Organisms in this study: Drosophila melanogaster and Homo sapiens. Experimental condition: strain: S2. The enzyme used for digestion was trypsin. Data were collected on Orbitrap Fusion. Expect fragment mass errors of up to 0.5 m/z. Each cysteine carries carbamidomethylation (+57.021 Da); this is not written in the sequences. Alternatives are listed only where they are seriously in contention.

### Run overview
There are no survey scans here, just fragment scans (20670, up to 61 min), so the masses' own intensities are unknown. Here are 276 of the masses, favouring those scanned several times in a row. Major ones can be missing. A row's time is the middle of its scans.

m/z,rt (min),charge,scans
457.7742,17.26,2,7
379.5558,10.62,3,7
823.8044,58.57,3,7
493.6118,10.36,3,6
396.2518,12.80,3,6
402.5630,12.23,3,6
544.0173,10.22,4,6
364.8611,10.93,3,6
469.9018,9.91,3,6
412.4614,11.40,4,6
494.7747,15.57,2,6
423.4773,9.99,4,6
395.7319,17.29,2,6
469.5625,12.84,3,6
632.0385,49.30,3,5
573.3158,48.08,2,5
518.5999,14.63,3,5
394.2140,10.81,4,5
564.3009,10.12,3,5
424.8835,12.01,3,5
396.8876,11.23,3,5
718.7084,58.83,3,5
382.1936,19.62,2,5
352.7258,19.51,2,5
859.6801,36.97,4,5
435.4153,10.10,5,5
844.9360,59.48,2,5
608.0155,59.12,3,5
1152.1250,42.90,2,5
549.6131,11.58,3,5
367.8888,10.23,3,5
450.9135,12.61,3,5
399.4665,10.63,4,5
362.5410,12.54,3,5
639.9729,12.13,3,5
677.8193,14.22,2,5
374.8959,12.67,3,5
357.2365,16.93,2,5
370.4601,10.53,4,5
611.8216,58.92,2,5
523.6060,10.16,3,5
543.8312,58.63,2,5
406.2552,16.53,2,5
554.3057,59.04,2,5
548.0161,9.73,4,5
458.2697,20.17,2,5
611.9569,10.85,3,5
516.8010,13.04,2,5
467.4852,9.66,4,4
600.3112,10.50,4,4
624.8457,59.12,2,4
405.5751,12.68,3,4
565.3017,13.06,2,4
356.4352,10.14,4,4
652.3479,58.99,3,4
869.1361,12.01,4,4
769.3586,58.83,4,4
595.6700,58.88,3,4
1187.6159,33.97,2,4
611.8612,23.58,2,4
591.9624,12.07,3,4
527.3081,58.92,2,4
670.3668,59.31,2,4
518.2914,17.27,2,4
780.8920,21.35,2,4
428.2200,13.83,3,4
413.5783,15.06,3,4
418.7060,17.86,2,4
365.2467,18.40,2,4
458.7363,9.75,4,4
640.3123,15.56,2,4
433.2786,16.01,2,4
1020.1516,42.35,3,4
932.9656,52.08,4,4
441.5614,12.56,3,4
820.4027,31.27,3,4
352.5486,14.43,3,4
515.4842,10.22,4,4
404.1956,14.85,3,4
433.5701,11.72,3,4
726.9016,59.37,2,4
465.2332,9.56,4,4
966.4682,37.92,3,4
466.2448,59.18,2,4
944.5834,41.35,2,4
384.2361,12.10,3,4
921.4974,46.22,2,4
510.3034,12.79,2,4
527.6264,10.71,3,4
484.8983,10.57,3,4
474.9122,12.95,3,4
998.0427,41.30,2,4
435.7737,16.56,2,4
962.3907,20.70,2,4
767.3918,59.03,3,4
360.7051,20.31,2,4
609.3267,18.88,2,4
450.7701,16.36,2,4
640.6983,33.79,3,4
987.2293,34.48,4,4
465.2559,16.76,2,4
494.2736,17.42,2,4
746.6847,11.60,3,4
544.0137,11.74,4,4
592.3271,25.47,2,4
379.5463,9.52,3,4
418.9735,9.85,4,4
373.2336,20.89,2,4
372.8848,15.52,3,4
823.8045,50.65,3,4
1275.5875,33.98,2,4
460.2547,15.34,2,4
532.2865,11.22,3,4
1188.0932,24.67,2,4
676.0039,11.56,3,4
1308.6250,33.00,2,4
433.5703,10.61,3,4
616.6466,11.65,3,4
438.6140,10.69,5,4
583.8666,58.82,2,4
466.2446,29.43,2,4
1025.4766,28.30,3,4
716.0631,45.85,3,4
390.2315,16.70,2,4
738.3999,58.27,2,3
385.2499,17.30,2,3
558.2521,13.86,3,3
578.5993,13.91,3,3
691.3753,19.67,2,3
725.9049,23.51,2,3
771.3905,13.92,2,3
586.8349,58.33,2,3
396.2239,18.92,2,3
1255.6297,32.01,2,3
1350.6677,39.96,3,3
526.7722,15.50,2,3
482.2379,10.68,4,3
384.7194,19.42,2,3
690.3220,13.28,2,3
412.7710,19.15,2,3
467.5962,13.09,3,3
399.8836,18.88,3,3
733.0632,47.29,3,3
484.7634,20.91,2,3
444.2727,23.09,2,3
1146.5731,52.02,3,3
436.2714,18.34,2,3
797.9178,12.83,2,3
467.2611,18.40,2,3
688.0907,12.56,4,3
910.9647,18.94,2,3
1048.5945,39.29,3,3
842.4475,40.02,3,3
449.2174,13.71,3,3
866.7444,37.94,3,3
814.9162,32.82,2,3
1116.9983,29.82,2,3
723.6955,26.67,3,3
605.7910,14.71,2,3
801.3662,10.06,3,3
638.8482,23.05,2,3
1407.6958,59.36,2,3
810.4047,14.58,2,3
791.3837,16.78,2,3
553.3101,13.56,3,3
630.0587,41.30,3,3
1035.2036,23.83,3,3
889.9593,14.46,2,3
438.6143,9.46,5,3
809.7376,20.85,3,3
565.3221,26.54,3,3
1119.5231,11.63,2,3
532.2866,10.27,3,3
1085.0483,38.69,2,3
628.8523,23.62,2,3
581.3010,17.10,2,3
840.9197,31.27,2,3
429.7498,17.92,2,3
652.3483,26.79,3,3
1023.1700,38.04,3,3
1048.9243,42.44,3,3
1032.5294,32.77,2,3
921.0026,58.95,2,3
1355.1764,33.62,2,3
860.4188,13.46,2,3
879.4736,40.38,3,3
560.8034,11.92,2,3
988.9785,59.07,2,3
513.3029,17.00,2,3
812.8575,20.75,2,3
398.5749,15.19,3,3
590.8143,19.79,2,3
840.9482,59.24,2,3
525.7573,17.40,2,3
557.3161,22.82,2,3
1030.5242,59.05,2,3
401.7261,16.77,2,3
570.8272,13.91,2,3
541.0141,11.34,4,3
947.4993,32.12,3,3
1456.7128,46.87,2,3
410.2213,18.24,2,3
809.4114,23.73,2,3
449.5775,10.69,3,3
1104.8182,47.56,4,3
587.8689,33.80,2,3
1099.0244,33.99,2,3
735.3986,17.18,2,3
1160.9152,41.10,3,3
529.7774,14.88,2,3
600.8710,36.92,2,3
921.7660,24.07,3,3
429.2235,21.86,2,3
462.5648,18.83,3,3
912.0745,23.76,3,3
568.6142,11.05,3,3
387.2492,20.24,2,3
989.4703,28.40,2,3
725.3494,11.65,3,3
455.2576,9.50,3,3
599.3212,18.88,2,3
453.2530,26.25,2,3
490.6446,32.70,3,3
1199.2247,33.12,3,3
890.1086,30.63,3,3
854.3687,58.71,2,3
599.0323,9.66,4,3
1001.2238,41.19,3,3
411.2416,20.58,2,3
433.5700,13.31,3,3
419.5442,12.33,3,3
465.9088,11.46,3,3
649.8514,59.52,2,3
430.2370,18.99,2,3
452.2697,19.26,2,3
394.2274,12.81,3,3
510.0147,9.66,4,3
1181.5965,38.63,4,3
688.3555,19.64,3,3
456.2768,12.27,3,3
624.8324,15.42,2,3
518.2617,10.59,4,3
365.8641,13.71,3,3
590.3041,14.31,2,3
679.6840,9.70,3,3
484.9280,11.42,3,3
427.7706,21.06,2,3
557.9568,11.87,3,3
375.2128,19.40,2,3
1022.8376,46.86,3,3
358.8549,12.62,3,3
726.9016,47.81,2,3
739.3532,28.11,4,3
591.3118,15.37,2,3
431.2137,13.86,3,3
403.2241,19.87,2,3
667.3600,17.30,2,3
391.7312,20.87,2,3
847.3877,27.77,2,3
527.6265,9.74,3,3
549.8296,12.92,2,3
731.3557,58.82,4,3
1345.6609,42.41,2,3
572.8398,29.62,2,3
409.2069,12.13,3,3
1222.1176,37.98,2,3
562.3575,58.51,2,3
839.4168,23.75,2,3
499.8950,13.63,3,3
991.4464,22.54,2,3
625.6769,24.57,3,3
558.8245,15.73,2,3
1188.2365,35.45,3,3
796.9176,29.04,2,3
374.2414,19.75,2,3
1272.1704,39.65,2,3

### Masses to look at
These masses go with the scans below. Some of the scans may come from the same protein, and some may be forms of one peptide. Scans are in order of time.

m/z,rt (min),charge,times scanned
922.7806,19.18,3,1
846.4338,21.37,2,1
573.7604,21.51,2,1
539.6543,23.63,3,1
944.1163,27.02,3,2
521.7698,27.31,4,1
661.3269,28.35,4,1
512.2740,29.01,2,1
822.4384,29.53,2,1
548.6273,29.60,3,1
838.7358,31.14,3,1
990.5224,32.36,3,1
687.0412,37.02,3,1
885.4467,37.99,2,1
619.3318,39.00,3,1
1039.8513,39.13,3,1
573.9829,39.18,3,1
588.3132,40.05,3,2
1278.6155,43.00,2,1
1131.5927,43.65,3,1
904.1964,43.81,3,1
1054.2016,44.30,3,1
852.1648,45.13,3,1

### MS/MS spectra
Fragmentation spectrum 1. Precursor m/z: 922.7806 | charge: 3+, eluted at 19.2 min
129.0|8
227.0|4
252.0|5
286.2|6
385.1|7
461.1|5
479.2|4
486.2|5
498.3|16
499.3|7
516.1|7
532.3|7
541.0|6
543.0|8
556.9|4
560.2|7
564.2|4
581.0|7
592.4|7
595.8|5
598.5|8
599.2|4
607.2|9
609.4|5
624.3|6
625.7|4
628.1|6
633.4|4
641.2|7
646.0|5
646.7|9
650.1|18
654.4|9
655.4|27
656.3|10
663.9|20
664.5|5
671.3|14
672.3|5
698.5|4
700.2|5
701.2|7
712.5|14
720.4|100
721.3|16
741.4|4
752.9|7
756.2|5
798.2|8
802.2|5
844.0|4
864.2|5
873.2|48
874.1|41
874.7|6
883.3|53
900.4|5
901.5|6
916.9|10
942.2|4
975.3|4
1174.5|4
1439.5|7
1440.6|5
Ranked matches: {"REEQKPETTNLPPDDDAESDLPIR via the M+1 peak": 0.90}
Explained peaks: y3+ 385.1, y4+ 498.3, y6+ 700.2, y8+ 900.4, y13+ 1439.5, y13++ 720.4, b2+ 286.2, b4+ 543.0, b5+ 671.3, b10++ 607.2, b11++ 663.9, b12++ 712.5, b17+++ 646.7, y8-NH3+ 883.3, b10-H2O++ 598.5, a1+ 129.0, y4+ 13C 499.3, b5+ 13C 672.3, y13+ 13C 1440.6

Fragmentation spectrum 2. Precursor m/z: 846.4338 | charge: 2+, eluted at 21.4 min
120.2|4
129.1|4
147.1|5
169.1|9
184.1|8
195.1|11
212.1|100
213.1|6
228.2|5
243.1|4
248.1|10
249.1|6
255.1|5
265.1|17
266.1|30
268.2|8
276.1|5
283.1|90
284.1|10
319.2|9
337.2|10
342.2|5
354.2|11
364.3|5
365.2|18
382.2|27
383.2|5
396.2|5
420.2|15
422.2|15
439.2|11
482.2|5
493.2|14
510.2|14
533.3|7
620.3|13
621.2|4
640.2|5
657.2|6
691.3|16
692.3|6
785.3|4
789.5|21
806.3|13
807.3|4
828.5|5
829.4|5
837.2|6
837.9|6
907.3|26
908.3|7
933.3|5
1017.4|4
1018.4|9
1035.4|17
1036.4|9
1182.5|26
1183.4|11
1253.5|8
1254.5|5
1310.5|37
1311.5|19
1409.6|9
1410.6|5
Ranked matches: {"NPAVGAFQTDASLTATK": 0.99}
Explained peaks: y1+ 147.1, y2+ 248.1, y3+ 319.2, y4+ 420.2, y5+ 533.3, y6+ 620.3, y7+ 691.3, y8+ 806.3, y9+ 907.3, y10+ 1035.4, y11+ 1182.5, y12+ 1253.5, y13+ 1310.5, y14+ 1409.6, y16++ 789.5, b2+ 212.1, b3+ 283.1, b4+ 382.2, b5+ 439.2, b6+ 510.2, b7+ 657.2, b8+ 785.3, y1-H2O+ 129.1, y10-H2O+ 1017.4, y10-NH3+ 1018.4, b2-NH3+ 195.1, b3-H2O+ 265.1, b3-NH3+ 266.1, b4-NH3+ 365.2, b5-NH3+ 422.2, b6-NH3+ 493.2, b7-NH3+ 640.2, a2+ 184.1, a3+ 255.1, a4+ 354.2, a6+ 482.2, b4+ 13C 383.2, y6+ 13C 621.2, y7+ 13C 692.3, y8+ 13C 807.3, y9+ 13C 908.3, y10+ 13C 1036.4, y11+ 13C 1183.4, y13+ 13C 1311.5, y14+ 13C 1410.6

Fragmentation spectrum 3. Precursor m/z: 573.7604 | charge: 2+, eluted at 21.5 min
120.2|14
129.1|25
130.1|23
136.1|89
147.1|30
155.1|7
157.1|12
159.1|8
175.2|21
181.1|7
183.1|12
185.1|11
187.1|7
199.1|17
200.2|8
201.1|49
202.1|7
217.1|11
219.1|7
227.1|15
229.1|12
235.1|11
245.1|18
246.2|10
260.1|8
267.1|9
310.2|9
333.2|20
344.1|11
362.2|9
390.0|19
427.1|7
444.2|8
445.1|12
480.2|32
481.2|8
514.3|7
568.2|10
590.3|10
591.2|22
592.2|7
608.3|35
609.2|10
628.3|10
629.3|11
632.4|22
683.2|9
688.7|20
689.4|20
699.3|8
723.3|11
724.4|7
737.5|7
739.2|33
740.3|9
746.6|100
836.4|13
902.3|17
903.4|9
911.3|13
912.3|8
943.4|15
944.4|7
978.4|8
Ranked matches: {"EDYMQFSVK": 0.99}
Explained peaks: y1+ 147.1, y3+ 333.2, y4+ 480.2, y5+ 608.3, y6+ 739.2, y7+ 902.3, b2+ 245.1, y1-H2O+ 129.1, y2-NH3+ 229.1, y5-H2O+ 590.3, y5-NH3+ 591.2, b2-H2O+ 227.1, b3-H2O+ 390.0, a2+ 217.1, immonium F 120.2, immonium Y 136.1, y4+ 13C 481.2, y5-NH3+ 13C 592.2, y5+ 13C 609.2, y6+ 13C 740.3, y7+ 13C 903.4

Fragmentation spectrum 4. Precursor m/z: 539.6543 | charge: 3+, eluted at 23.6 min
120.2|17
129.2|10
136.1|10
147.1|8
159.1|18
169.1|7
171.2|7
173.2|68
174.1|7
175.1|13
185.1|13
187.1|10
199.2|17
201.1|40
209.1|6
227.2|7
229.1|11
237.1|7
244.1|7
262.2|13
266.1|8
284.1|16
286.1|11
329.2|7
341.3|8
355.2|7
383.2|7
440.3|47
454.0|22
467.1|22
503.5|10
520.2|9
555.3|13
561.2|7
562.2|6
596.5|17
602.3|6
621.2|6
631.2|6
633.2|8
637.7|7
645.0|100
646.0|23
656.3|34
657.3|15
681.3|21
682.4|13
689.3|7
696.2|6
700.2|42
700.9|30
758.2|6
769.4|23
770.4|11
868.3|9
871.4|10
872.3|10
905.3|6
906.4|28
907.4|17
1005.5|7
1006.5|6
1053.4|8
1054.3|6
Ranked matches: {"SLQPSVVHITGPLIR": 0.99}
Explained peaks: y1+ 175.1, y5+ 555.3, y6+ 656.3, y7+ 769.4, y8+ 906.4, y8++ 454.0, y9+ 1005.5, y9++ 503.5, y11++ 596.5, y12++ 645.0, b2+ 201.1, b3+ 329.2, y3-H2O+ 383.2, a2+ 173.2, y6+ 13C 657.3, y7+ 13C 770.4, y8+ 13C 907.4

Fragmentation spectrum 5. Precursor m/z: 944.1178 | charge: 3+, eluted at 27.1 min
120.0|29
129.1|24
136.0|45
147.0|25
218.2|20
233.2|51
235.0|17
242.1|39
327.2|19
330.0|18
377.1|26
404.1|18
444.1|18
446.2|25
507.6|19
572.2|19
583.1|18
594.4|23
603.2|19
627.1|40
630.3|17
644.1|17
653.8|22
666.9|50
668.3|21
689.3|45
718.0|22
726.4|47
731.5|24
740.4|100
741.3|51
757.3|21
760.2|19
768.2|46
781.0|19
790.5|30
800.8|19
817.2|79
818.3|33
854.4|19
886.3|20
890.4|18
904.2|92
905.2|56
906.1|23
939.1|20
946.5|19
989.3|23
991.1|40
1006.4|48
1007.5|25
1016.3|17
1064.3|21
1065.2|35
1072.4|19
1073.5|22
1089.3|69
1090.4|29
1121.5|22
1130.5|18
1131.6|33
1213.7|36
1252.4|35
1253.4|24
Ranked matches: {"SGPYGQLFRPDNFVYGQSGAGNNWAK": 0.99}
Explained peaks: y1+ 147.0, y3+ 404.1, y6+ 689.3, y7+ 760.2, y8+ 817.2, y9+ 904.2, y11+ 1089.3, y12+ 1252.4, y18++ 991.1, y19++ 1064.3, y20++ 1121.5, y22++ 1213.7, b3+ 242.1, b9+ 1006.4, b12++ 666.9, b13++ 740.4, y9-H2O+ 886.3, y11-NH3+ 1072.4, b6-H2O+ 572.2, b9-NH3+ 989.3, b14-H2O++ 781.0, a4+ 377.1, immonium F 120.0, immonium Y 136.0, y8+ 13C 818.3, y9+ 13C 905.2, y11+ 13C 1090.4, y12+ 13C 1253.4

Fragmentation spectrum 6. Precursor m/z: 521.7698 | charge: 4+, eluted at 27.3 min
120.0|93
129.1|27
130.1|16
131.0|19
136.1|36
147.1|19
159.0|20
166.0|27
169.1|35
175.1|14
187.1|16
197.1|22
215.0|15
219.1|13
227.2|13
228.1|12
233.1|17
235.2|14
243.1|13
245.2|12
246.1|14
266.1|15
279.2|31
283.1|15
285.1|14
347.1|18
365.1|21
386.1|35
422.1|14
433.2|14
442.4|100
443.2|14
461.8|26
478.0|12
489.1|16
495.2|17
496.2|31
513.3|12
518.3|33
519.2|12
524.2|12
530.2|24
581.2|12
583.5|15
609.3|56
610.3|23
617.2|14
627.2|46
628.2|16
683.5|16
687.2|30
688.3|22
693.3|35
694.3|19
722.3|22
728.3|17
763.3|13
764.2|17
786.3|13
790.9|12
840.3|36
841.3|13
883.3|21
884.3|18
Ranked matches: {"QIYVTLLSMIGHHEDATR": 0.99}
Explained peaks: y1+ 175.1, y3+ 347.1, y6+ 728.3, y9++ 518.3, y11++ 627.2, y14++ 790.9, y15++ 840.3, immonium Y 136.1

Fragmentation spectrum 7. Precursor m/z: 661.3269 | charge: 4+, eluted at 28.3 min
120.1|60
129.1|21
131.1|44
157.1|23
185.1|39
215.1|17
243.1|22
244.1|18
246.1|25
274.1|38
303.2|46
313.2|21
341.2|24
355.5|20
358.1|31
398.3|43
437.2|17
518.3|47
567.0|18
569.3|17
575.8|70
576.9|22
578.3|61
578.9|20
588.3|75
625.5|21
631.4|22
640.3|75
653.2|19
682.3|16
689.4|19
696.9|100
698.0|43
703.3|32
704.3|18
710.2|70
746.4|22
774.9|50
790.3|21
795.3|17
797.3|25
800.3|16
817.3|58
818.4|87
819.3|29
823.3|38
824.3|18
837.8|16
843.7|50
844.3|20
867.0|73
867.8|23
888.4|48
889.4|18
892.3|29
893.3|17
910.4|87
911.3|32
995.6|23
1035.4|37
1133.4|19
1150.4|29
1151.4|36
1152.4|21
Ranked matches: {"LCLEHGISPSGVLEDFANDGLDRK": 0.99}
Explained peaks: y2+ 303.2, y5+ 588.3, y6+ 703.3, y7+ 817.3, y8+ 888.4, y9+ 1035.4, y9++ 518.3, y10+ 1150.4, y10++ 575.8, y11++ 640.3, y12++ 696.9, y13++ 746.4, y14++ 774.9, y15++ 818.4, y16++ 867.0, y16+++ 578.3, y19++ 995.6, y23+++ 843.7, b2+ 274.1, b5+ 653.2, b6+ 710.2, b7+ 823.3, b11+ 1151.4, y1-H2O+ 129.1, y7-NH3+ 800.3, b8-H2O+ 892.3, a2+ 246.1, b13++ or a6+ 682.3, a7+ or b15-H2O++ 795.3, b8+ or y17++ 910.4, b11-H2O+ or y10-NH3+ 1133.4, immonium F 120.1, y6+ 13C 704.3, b7+ 13C 824.3, y8+ 13C 889.4, b8-H2O+ 13C 893.3, b11+ 13C 1152.4

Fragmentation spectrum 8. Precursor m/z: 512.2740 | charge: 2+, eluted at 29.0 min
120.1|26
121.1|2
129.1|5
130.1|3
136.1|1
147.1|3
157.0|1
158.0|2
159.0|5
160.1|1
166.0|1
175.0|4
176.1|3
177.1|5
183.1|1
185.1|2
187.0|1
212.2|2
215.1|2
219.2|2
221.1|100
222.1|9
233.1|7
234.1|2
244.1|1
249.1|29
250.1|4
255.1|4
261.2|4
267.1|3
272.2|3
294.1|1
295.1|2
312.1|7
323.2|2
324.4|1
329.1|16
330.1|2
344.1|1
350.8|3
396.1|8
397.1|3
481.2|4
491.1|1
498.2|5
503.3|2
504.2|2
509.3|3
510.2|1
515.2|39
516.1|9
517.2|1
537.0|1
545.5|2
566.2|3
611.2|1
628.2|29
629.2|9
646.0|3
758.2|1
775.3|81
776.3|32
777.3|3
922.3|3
Ranked matches: {"TFFLWGPR": 0.99}
Explained peaks: y1+ 175.0, y2+ 272.2, y3+ 329.1, y4+ 515.2, y5+ 628.2, y6+ 775.3, y7+ 922.3, b2+ 249.1, b3+ 396.1, b4+ 509.3, y1-NH3+ 158.0, y2-NH3+ 255.1, y3-NH3+ 312.1, y4-NH3+ 498.2, a2+ 221.1, a4+ 481.2, immonium F 120.1, immonium W 159.0, b3+ 13C 397.1, y4+ 13C 516.1, y5+ 13C 629.2, y6+ 13C 776.3

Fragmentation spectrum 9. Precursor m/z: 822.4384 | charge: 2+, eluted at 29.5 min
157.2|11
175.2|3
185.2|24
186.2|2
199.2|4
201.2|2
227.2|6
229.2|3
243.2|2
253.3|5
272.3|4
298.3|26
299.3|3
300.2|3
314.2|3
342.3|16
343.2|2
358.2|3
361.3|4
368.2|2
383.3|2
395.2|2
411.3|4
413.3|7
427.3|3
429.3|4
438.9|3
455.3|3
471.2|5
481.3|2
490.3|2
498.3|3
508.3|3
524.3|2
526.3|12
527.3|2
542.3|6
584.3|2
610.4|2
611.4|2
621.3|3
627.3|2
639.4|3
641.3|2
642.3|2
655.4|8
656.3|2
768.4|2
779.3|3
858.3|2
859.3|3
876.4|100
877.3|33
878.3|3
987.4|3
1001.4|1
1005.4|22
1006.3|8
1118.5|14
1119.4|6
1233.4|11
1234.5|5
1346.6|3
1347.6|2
Ranked matches: {"AILLDLEPGTMESVR": 0.99}
Explained peaks: y1+ 175.2, y3+ 361.3, y4+ 490.3, y7+ 779.3, y8+ 876.4, y8++ 438.9, y9+ 1005.4, y10+ 1118.5, y11+ 1233.4, y12+ 1346.6, b2+ 185.2, b3+ 298.3, b4+ 411.3, b5+ 526.3, b6+ 639.4, b7+ 768.4, y9-H2O+ 987.4, b5-H2O+ 508.3, a4+ 383.3, a5+ 498.3, a6+ 611.4, a2+ or y1-H2O+ 157.2, b5+ 13C 527.3, y8+ 13C 877.3, y9+ 13C 1006.3, y10+ 13C 1119.4, y11+ 13C 1234.5, y12+ 13C 1347.6

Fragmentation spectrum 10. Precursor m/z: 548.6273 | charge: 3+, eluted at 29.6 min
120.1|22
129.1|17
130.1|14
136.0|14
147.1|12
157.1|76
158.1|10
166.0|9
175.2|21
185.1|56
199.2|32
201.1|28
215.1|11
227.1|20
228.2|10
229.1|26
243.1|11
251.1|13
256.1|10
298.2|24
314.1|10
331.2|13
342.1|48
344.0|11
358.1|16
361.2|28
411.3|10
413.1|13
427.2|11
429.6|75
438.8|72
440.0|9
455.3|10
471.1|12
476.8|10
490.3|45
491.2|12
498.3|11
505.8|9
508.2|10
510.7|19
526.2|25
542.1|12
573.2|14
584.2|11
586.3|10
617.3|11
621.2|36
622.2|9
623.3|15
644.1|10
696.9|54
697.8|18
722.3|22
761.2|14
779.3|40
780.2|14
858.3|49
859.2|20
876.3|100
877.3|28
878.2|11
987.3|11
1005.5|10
The same neutral mass as scan 9, at another charge and at about the same time. Recurring here: that scan's b4+, b5+, y1+, y3+, y4+, y7+, y8+ and y8++.
Ranked matches: {"AILLDLEPGTMESVR": 0.99}
Explained peaks: y1+ 175.2, y3+ 361.2, y4+ 490.3, y5+ 621.2, y6+ 722.3, y7+ 779.3, y8+ 876.3, y8++ 438.8, y11++ 617.3, b2+ 185.1, b3+ 298.2, b4+ 411.3, b5+ 526.2, y2-H2O+ 256.1, a2+ 157.1, a5+ 498.3, y9+ or b10-H2O+ 1005.5, y4+ 13C 491.2, y5+ 13C 622.2, y7+ 13C 780.2, y8+ 13C 877.3

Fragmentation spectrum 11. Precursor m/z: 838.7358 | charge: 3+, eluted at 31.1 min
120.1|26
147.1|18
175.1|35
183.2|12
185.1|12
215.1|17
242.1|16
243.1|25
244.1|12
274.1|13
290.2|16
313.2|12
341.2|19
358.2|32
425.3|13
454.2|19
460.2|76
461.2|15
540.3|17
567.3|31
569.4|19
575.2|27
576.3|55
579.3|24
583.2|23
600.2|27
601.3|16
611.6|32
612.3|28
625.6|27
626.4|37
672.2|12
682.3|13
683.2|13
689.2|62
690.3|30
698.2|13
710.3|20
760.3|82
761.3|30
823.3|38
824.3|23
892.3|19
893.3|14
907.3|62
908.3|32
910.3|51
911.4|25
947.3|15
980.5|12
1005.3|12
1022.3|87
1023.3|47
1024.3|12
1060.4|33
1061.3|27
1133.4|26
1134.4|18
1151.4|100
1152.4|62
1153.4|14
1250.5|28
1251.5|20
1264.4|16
Relative to scan 7, the neutral mass is about 128.09 Da lighter. Shared peaks include that scan's b2+, b6+ and b7+. Moved by the same mass: scan 7's y2+ to 175.1 (y1+ here), y5+ to 460.2 (y4+ here), y6+ to 575.2 (y5+ here), y7+ to 689.2 (y6+ here), y8+ to 760.3 (y7+ here).
Ranked matches: {"LCLEHGISPSGVLEDFANDGLDR": 0.99}
Explained peaks: y1+ 175.1, y2+ 290.2, y4+ 460.2, y5+ 575.2, y6+ 689.2, y7+ 760.3, y8+ 907.3, y8++ 454.2, y9+ 1022.3, y10+ 1151.4, y11+ 1264.4, b2+ 274.1, b6+ 710.3, b7+ 823.3, b8+ 910.3, b11++ 576.3, b12+ 1250.5, b12++ 625.6, y6-NH3+ 672.2, y9-NH3+ 1005.3, b8-H2O+ 892.3, b11-H2O++ 567.3, y12++ or b13++ 682.3, y10-H2O+ or b11-H2O+ 1133.4, immonium F 120.1, y4+ 13C 461.2, y6+ 13C 690.3, y7+ 13C 761.3, b7+ 13C 824.3, b8-H2O+ 13C 893.3, y8+ 13C 908.3, b8+ 13C 911.4, y9+ 13C 1023.3, y10+ 13C 1152.4, b12+ 13C 1251.5

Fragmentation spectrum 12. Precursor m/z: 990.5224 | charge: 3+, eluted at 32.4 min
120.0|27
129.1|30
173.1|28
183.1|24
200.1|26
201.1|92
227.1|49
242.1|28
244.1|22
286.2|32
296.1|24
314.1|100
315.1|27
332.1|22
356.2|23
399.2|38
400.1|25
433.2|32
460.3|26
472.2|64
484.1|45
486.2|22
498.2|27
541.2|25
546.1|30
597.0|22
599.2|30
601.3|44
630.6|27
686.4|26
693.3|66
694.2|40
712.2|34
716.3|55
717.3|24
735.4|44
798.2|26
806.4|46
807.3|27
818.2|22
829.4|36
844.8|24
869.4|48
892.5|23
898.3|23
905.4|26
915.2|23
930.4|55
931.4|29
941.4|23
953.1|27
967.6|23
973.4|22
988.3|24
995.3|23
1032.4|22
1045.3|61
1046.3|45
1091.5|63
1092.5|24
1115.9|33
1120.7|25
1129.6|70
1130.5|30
Ranked matches: {"EAILN[+0.9840]GLPEEKENAAQGLGEVIFLTNAK": 0.90}
Explained peaks: y3+ 332.1, y4+ 433.2, y6+ 693.3, y7+ 806.4, y8+ 905.4, y10+ 1091.5, y21++ 1129.6, b2+ 201.1, b3+ 314.1, b6+ 599.2, b7+ 712.2, y1-H2O+ 129.1, y2-H2O+ 200.1, y21-H2O++ 1120.7, b3-H2O+ 296.1, a2+ 173.1, a3+ 286.2, y5+ or y10++ 546.1, immonium F 120.0, y7+ 13C 807.3, y10+ 13C 1092.5

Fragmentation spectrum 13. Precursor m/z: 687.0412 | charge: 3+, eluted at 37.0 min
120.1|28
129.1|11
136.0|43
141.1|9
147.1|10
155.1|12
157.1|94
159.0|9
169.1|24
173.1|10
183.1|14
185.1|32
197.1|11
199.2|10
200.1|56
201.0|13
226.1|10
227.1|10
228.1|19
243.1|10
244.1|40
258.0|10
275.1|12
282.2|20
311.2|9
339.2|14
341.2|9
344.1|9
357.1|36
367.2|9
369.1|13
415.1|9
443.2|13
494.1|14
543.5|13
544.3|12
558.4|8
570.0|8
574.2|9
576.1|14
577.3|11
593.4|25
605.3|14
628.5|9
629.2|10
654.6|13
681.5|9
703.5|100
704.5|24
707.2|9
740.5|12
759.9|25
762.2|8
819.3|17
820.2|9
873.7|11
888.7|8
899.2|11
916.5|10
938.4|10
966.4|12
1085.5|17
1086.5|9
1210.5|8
Ranked matches: {"AIENLLPVFEDFLDKAPK": 0.99}
Explained peaks: y1+ 147.1, y2+ 244.1, y4+ 443.2, y5+ 558.4, y10++ 605.3, y12++ 703.5, y13++ 759.9, y15++ 873.7, y16++ 938.4, b2+ 185.1, y1-H2O+ 129.1, y2-H2O+ 226.1, y8-NH3+ 916.5, a2+ 157.1, immonium F 120.1

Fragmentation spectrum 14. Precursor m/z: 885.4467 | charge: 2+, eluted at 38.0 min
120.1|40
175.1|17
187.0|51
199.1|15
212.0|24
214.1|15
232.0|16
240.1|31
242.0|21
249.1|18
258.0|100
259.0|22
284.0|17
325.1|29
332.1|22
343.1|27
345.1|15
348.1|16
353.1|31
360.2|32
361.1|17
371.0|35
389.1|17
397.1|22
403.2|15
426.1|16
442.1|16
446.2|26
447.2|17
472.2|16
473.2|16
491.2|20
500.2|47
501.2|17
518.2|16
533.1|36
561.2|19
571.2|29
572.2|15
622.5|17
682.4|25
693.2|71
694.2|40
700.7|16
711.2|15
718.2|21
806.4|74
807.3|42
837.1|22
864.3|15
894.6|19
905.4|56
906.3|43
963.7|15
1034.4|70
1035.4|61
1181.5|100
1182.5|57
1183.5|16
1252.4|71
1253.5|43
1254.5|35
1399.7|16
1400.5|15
Ranked matches: {"EGALFAFEVLCSTLGR": 0.99}
Explained peaks: y1+ 175.1, y2+ 232.0, y3+ 345.1, y4+ 446.2, y5+ 533.1, y6+ 693.2, y7+ 806.4, y8+ 905.4, y9+ 1034.4, y10+ 1181.5, y11+ 1252.4, y12+ 1399.7, y12++ 700.7, b2+ 187.0, b3+ 258.0, b4+ 371.0, b5+ 518.2, b4-H2O+ 353.1, b5-H2O+ 500.2, b6-H2O+ 571.2, b7-H2O+ 718.2, a4+ 343.1, a6+ 561.2, immonium F 120.1, b5-H2O+ 13C 501.2, y6+ 13C 694.2, y7+ 13C 807.3, y10+ 13C 1182.5, y11+ 13C 1253.5, y12+ 13C 1400.5

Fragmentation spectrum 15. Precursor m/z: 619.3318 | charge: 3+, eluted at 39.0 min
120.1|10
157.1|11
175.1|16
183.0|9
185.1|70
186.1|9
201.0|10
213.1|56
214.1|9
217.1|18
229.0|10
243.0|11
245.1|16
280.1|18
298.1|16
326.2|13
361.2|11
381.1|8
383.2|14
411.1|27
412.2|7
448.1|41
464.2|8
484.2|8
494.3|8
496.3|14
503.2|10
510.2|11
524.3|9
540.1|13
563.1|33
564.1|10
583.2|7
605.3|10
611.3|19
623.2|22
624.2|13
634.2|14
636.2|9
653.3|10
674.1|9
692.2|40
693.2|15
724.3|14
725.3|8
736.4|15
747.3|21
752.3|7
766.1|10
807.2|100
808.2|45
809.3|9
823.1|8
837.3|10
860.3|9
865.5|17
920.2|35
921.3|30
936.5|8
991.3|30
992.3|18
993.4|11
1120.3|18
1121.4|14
Ranked matches: {"LVLPSLLEALDEDSWR": 0.99}
Explained peaks: y1+ 175.1, y2+ 361.2, y3+ 448.1, y4+ 563.1, y5+ 692.2, y6+ 807.2, y7+ 920.2, y8+ 991.3, y8++ 496.3, y9+ 1120.3, y13++ 766.1, b2+ 213.1, b3+ 326.2, b5+ 510.2, b6+ 623.2, b7+ 736.4, b8+ 865.5, b9+ 936.5, b11++ 583.2, b6-H2O+ 605.3, a2+ 185.1, a3+ 298.1, y4+ 13C 564.1, y5+ 13C 693.2, y6+ 13C 808.2, y8+ 13C 992.3, y9+ 13C 1121.4

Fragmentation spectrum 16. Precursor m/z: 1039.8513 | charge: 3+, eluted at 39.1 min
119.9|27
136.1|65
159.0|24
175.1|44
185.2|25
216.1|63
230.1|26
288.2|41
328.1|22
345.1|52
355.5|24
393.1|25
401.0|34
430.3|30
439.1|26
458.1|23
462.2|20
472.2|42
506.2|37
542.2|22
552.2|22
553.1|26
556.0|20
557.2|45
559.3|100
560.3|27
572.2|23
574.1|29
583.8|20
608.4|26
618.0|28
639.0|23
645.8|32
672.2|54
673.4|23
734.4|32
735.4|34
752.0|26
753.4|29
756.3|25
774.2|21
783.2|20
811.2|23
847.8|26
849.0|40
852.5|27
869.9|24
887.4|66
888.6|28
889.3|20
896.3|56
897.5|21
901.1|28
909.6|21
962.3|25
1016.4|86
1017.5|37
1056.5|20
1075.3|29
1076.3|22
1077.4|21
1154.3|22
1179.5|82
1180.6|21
Ranked matches: {"TNEIVNEYIDNYIASAQYENTISALIR": 0.99}
Explained peaks: y1+ 175.1, y2+ 288.2, y3+ 401.0, y4+ 472.2, y5+ 559.3, y6+ 672.2, y8+ 887.4, y9+ 1016.4, y10+ 1179.5, b2+ 216.1, b3+ 345.1, b4+ 458.1, b5+ 557.2, y5-NH3+ 542.2, y7-NH3+ 756.3, b3-NH3+ 328.1, b7-NH3+ 783.2, immonium Y 136.1, y5+ 13C 560.3, y8+ 13C 888.6, y9+ 13C 1017.5, y10+ 13C 1180.6

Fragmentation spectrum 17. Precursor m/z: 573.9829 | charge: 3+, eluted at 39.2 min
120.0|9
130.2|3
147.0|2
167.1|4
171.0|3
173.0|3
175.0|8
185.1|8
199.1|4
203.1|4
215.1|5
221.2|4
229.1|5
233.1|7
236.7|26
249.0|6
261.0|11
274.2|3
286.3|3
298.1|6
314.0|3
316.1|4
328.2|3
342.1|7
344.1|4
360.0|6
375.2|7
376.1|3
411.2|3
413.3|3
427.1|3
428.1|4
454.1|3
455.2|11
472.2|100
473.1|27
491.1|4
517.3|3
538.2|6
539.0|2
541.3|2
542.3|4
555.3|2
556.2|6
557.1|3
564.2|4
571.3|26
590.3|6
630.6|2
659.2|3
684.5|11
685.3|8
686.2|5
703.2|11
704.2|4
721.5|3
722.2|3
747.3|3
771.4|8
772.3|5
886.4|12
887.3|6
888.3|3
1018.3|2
Ranked matches: {"EMVLTFIDSLVPTVR": 0.99}
Explained peaks: y1+ 175.0, y2+ 274.2, y3+ 375.2, y4+ 472.2, y4++ 236.7, y5+ 571.3, y6+ 684.5, y7+ 771.4, y8+ 886.4, b2+ 261.0, b3+ 360.0, b3-H2O+ 342.1, b5-H2O+ 556.2, b4-H2O+ or y4-NH3+ 455.2, immonium F 120.0, y7+ 13C 772.3, y8+ 13C 887.3

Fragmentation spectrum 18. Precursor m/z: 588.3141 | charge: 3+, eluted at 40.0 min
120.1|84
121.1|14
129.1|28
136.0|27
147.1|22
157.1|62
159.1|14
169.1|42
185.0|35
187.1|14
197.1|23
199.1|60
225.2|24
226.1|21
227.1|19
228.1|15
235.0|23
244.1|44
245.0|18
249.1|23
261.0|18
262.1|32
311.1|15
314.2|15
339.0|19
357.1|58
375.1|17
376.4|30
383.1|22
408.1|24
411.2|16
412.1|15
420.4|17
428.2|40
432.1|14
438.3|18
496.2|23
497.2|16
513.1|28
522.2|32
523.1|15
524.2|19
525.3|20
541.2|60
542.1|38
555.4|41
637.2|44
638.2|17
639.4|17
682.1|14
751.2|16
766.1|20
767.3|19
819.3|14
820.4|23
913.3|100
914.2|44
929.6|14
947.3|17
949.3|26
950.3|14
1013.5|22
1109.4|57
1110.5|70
Relative to scan 13, the neutral mass is about 296.18 Da lighter. The peaks in common include that scan's b2+ and y1+. Moved by the same mass, divided by the ion's charge: that scan's y5+ to 262.1 (y2+ here), y12++ to 555.4 (y9++ here).
Ranked matches: {"AIENLLPVFEDFLDK": 0.99}
Explained peaks: y1+ 147.1, y2+ 262.1, y3+ 375.1, y4+ 522.2, y5+ 637.2, y7+ 913.3, y9+ 1109.4, y9++ 555.4, b2+ 185.0, b3+ 314.2, b4+ 428.2, b5+ 541.2, b7++ 376.4, y2-H2O+ 244.1, b5-NH3+ 524.2, a2+ 157.1, immonium F 120.1, y5+ 13C 638.2, y7+ 13C 914.2

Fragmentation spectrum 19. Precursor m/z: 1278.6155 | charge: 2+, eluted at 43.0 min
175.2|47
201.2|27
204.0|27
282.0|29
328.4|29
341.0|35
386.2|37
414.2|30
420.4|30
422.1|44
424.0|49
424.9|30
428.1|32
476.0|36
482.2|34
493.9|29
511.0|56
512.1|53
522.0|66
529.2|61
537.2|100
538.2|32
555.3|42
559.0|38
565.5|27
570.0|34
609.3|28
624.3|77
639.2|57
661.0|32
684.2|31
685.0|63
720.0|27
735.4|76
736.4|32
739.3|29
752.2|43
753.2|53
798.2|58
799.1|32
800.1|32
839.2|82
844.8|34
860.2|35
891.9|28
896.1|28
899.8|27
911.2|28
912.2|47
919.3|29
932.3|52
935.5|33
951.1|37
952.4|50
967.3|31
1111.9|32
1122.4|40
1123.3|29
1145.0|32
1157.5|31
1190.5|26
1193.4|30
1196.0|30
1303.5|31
Ranked matches: {"SPENTLQSIGLIFNMLNFDCSR": 0.90}
Explained peaks: y1+ 175.2, y3+ 422.1, y4+ 537.2, y5+ 684.2, y6+ 798.2, y7+ 911.2, y10+ 1303.5, b4+ 428.1, b5+ 529.2, b6-H2O+ 624.3, b7-H2O+ 752.2, b9-H2O+ 952.4, y4+ 13C 538.2, y6+ 13C 799.1

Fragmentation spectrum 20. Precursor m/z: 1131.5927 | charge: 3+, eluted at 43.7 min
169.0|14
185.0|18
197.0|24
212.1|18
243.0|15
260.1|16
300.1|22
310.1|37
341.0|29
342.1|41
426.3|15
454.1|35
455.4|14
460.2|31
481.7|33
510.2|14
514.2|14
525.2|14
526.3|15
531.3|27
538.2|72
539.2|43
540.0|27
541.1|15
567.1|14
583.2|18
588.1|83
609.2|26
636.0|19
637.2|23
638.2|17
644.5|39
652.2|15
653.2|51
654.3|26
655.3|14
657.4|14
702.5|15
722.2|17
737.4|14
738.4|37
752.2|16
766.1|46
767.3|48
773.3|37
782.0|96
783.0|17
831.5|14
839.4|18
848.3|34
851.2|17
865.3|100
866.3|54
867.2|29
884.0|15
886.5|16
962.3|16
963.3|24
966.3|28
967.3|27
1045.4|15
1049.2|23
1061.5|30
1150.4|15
Ranked matches: {"NPEIQAIVPVLLDALEDPSNNTSTCLQSLLK": 0.99}
Explained peaks: y2+ 260.1, y4+ 460.2, y9++ 525.2, y10+ 1150.4, y14++ 782.0, y15++ 839.4, b2+ 212.1, b3+ 341.0, b4+ 454.1, b6+ 653.2, b8+ 865.3, b10+ 1061.5, y2-NH3+ 243.0, y8++ or b9++ 481.7, y8+ or b9+ 962.3, b6+ 13C 654.3, b8+ 13C 866.3

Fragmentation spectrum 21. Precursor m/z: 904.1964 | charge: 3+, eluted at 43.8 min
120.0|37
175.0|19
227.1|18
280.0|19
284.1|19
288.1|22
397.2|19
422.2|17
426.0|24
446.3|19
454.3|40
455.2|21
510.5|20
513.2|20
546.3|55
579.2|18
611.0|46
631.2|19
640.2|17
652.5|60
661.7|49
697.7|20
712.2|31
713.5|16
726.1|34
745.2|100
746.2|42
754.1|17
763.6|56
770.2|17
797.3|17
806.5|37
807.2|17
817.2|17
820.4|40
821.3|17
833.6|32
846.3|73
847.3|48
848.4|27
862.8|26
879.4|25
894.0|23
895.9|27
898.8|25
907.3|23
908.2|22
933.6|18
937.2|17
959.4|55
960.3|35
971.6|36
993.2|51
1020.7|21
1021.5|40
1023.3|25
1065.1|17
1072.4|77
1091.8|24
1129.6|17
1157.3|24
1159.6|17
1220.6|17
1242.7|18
Ranked matches: {"RLPLVTNLLAETFGIILTPLDATTK": 0.99}
Explained peaks: y7+ 745.2, y8+ 846.3, y9+ 959.4, y10+ 1072.4, y12+ 1242.7, b5+ 579.2, b8+ 907.3, b8++ 454.3, b10++ 546.3, b11+ 1220.6, b11++ 611.0, b12++ 661.7, b14++ 763.6, b15++ 820.4, y6-NH3+ 631.2, y3++ or b3-H2O++ 175.0, immonium F 120.0, y7+ 13C 746.2, y8+ 13C 847.3, y9+ 13C 960.3

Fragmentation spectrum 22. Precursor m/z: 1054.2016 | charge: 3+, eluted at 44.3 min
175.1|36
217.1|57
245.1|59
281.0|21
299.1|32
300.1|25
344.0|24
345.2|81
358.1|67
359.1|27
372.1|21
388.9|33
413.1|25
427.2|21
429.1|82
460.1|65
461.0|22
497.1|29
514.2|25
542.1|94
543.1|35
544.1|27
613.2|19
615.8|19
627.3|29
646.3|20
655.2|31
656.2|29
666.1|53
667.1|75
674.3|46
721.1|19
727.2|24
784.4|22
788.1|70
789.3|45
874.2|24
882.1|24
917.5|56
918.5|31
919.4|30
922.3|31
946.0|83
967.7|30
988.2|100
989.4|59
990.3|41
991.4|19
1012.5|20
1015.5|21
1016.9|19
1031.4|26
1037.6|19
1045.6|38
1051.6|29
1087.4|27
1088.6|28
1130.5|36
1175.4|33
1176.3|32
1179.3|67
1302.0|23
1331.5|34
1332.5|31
Ranked matches: {"ALDEILPFMLQGLSDADPFVAENTLDGLR": 0.99}
Explained peaks: y1+ 175.1, y3+ 345.2, y4+ 460.1, y6+ 674.3, y7+ 788.1, y8+ 917.5, y9+ 988.2, y10+ 1087.4, y12+ 1331.5, y18++ 946.0, b4+ 429.1, b5+ 542.1, b6+ 655.2, b19++ 1037.6, b9-H2O+ 1012.5, a5+ 514.2, y4+ 13C 461.0, b5+ 13C 543.1, y7+ 13C 789.3, y8+ 13C 918.5, y9+ 13C 989.4, y12+ 13C 1332.5

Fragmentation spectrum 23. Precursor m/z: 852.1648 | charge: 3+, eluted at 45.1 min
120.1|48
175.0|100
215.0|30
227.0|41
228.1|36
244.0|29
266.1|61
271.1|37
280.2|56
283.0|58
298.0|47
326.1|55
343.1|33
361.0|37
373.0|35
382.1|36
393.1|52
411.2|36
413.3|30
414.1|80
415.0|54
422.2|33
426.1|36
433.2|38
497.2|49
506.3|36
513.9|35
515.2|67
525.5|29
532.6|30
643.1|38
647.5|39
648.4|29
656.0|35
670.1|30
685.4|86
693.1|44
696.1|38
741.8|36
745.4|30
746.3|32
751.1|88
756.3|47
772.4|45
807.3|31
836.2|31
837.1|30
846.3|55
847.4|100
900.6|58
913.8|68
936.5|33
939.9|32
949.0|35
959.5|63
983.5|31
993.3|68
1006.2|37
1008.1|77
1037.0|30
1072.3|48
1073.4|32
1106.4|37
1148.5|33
Against scan 21, this peptide measures about 156.09 Da lighter. The peaks in common include scan 21's y7+ and y10+. Shifted by that mass, divided by the ion's charge: that scan's b8+ to 751.1 (b7+ here), b14++ to 685.4 (b13++ here).
Ranked matches: {"LPLVTNLLAETFGIILTPLDATTK": 0.90}
Explained peaks: y7+ 745.4, y10+ 1072.3, y14++ 746.3, b7+ 751.1, b13++ 685.4, b14++ 741.8, y9+ or y18++ 959.5, immonium F 120.1, y10+ 13C 1073.4

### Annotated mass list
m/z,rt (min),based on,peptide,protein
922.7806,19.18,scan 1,REEQKPETTNLPPDDDAESDLPIR via the M+1 peak,mip40
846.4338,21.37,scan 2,NPAVGAFQTDASLTATK,mip40
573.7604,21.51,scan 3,EDYMQFSVK,gammaTub23C
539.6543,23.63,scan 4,SLQPSVVHITGPLIR,l(3)80Fj
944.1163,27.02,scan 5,SGPYGQLFRPDNFVYGQSGAGNNWAK,betaTub60D
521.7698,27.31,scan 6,QIYVTLLSMIGHHEDATR,l(3)80Fj
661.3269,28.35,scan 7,LCLEHGISPSGVLEDFANDGLDRK,gammaTub23C
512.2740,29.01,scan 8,TFFLWGPR,MAGE
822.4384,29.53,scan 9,AILLDLEPGTMESVR,betaTub60D
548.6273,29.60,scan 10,AILLDLEPGTMESVR,betaTub60D
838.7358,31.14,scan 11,LCLEHGISPSGVLEDFANDGLDR,gammaTub23C
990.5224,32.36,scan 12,EAILN[+0.9840]GLPEEKENAAQGLGEVIFLTNAK,l(3)80Fj
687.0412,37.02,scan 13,AIENLLPVFEDFLDKAPK,l(3)80Fj
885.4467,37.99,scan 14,EGALFAFEVLCSTLGR,l(3)80Fj
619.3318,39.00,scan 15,LVLPSLLEALDEDSWR,l(3)80Fj
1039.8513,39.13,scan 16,TNEIVNEYIDNYIASAQYENTISALIR,l(3)80Fj
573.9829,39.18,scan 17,EMVLTFIDSLVPTVR,l(3)80Fj
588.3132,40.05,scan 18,AIENLLPVFEDFLDK,l(3)80Fj
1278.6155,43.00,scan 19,SPENTLQSIGLIFNMLNFDCSR,l(3)80Fj
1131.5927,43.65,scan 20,NPEIQAIVPVLLDALEDPSNNTSTCLQSLLK,l(3)80Fj
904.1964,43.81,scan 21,RLPLVTNLLAETFGIILTPLDATTK,MAGE
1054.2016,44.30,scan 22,ALDEILPFMLQGLSDADPFVAENTLDGLR,l(3)80Fj
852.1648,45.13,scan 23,LPLVTNLLAETFGIILTPLDATTK,MAGE

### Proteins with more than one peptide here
- Scans 1 and 2: 2 peptides of LD06557p (mip40, Q7K159). These scans cover residues 19-42 and 152-168 of its 267 residues.
- Scans 3, 7 and 11: 3 peptides of Tubulin gamma-1 chain (gammaTub23C, P23257). These scans cover residues 25-48 and 446-454 of its 475 residues.
- Scans 4, 6, 12, 13, 14, 15, 16, 17, 18, 19, 20 and 22: 12 peptides of Lethal (3) 80Fj, isoform A (l(3)80Fj, Q7PLL6). These scans cover residues 270-291, 689-715, 1249-1266, 1394-1409, 1455-1470, 1529-1559, 1955-1969, 1998-2026, 2229-2271 and 2385-2402 of its 2630 residues.
- Scans 5, 9 and 10: 2 peptides of Tubulin beta-3 chain (betaTub60D, P08841). These scans cover residues 69-109 of its 454 residues.
- Scans 8, 21 and 23: 3 peptides of MAGE superfamily member protein (MAGE, Q9ND98). These scans cover residues 65-89 and 186-193 of its 232 residues.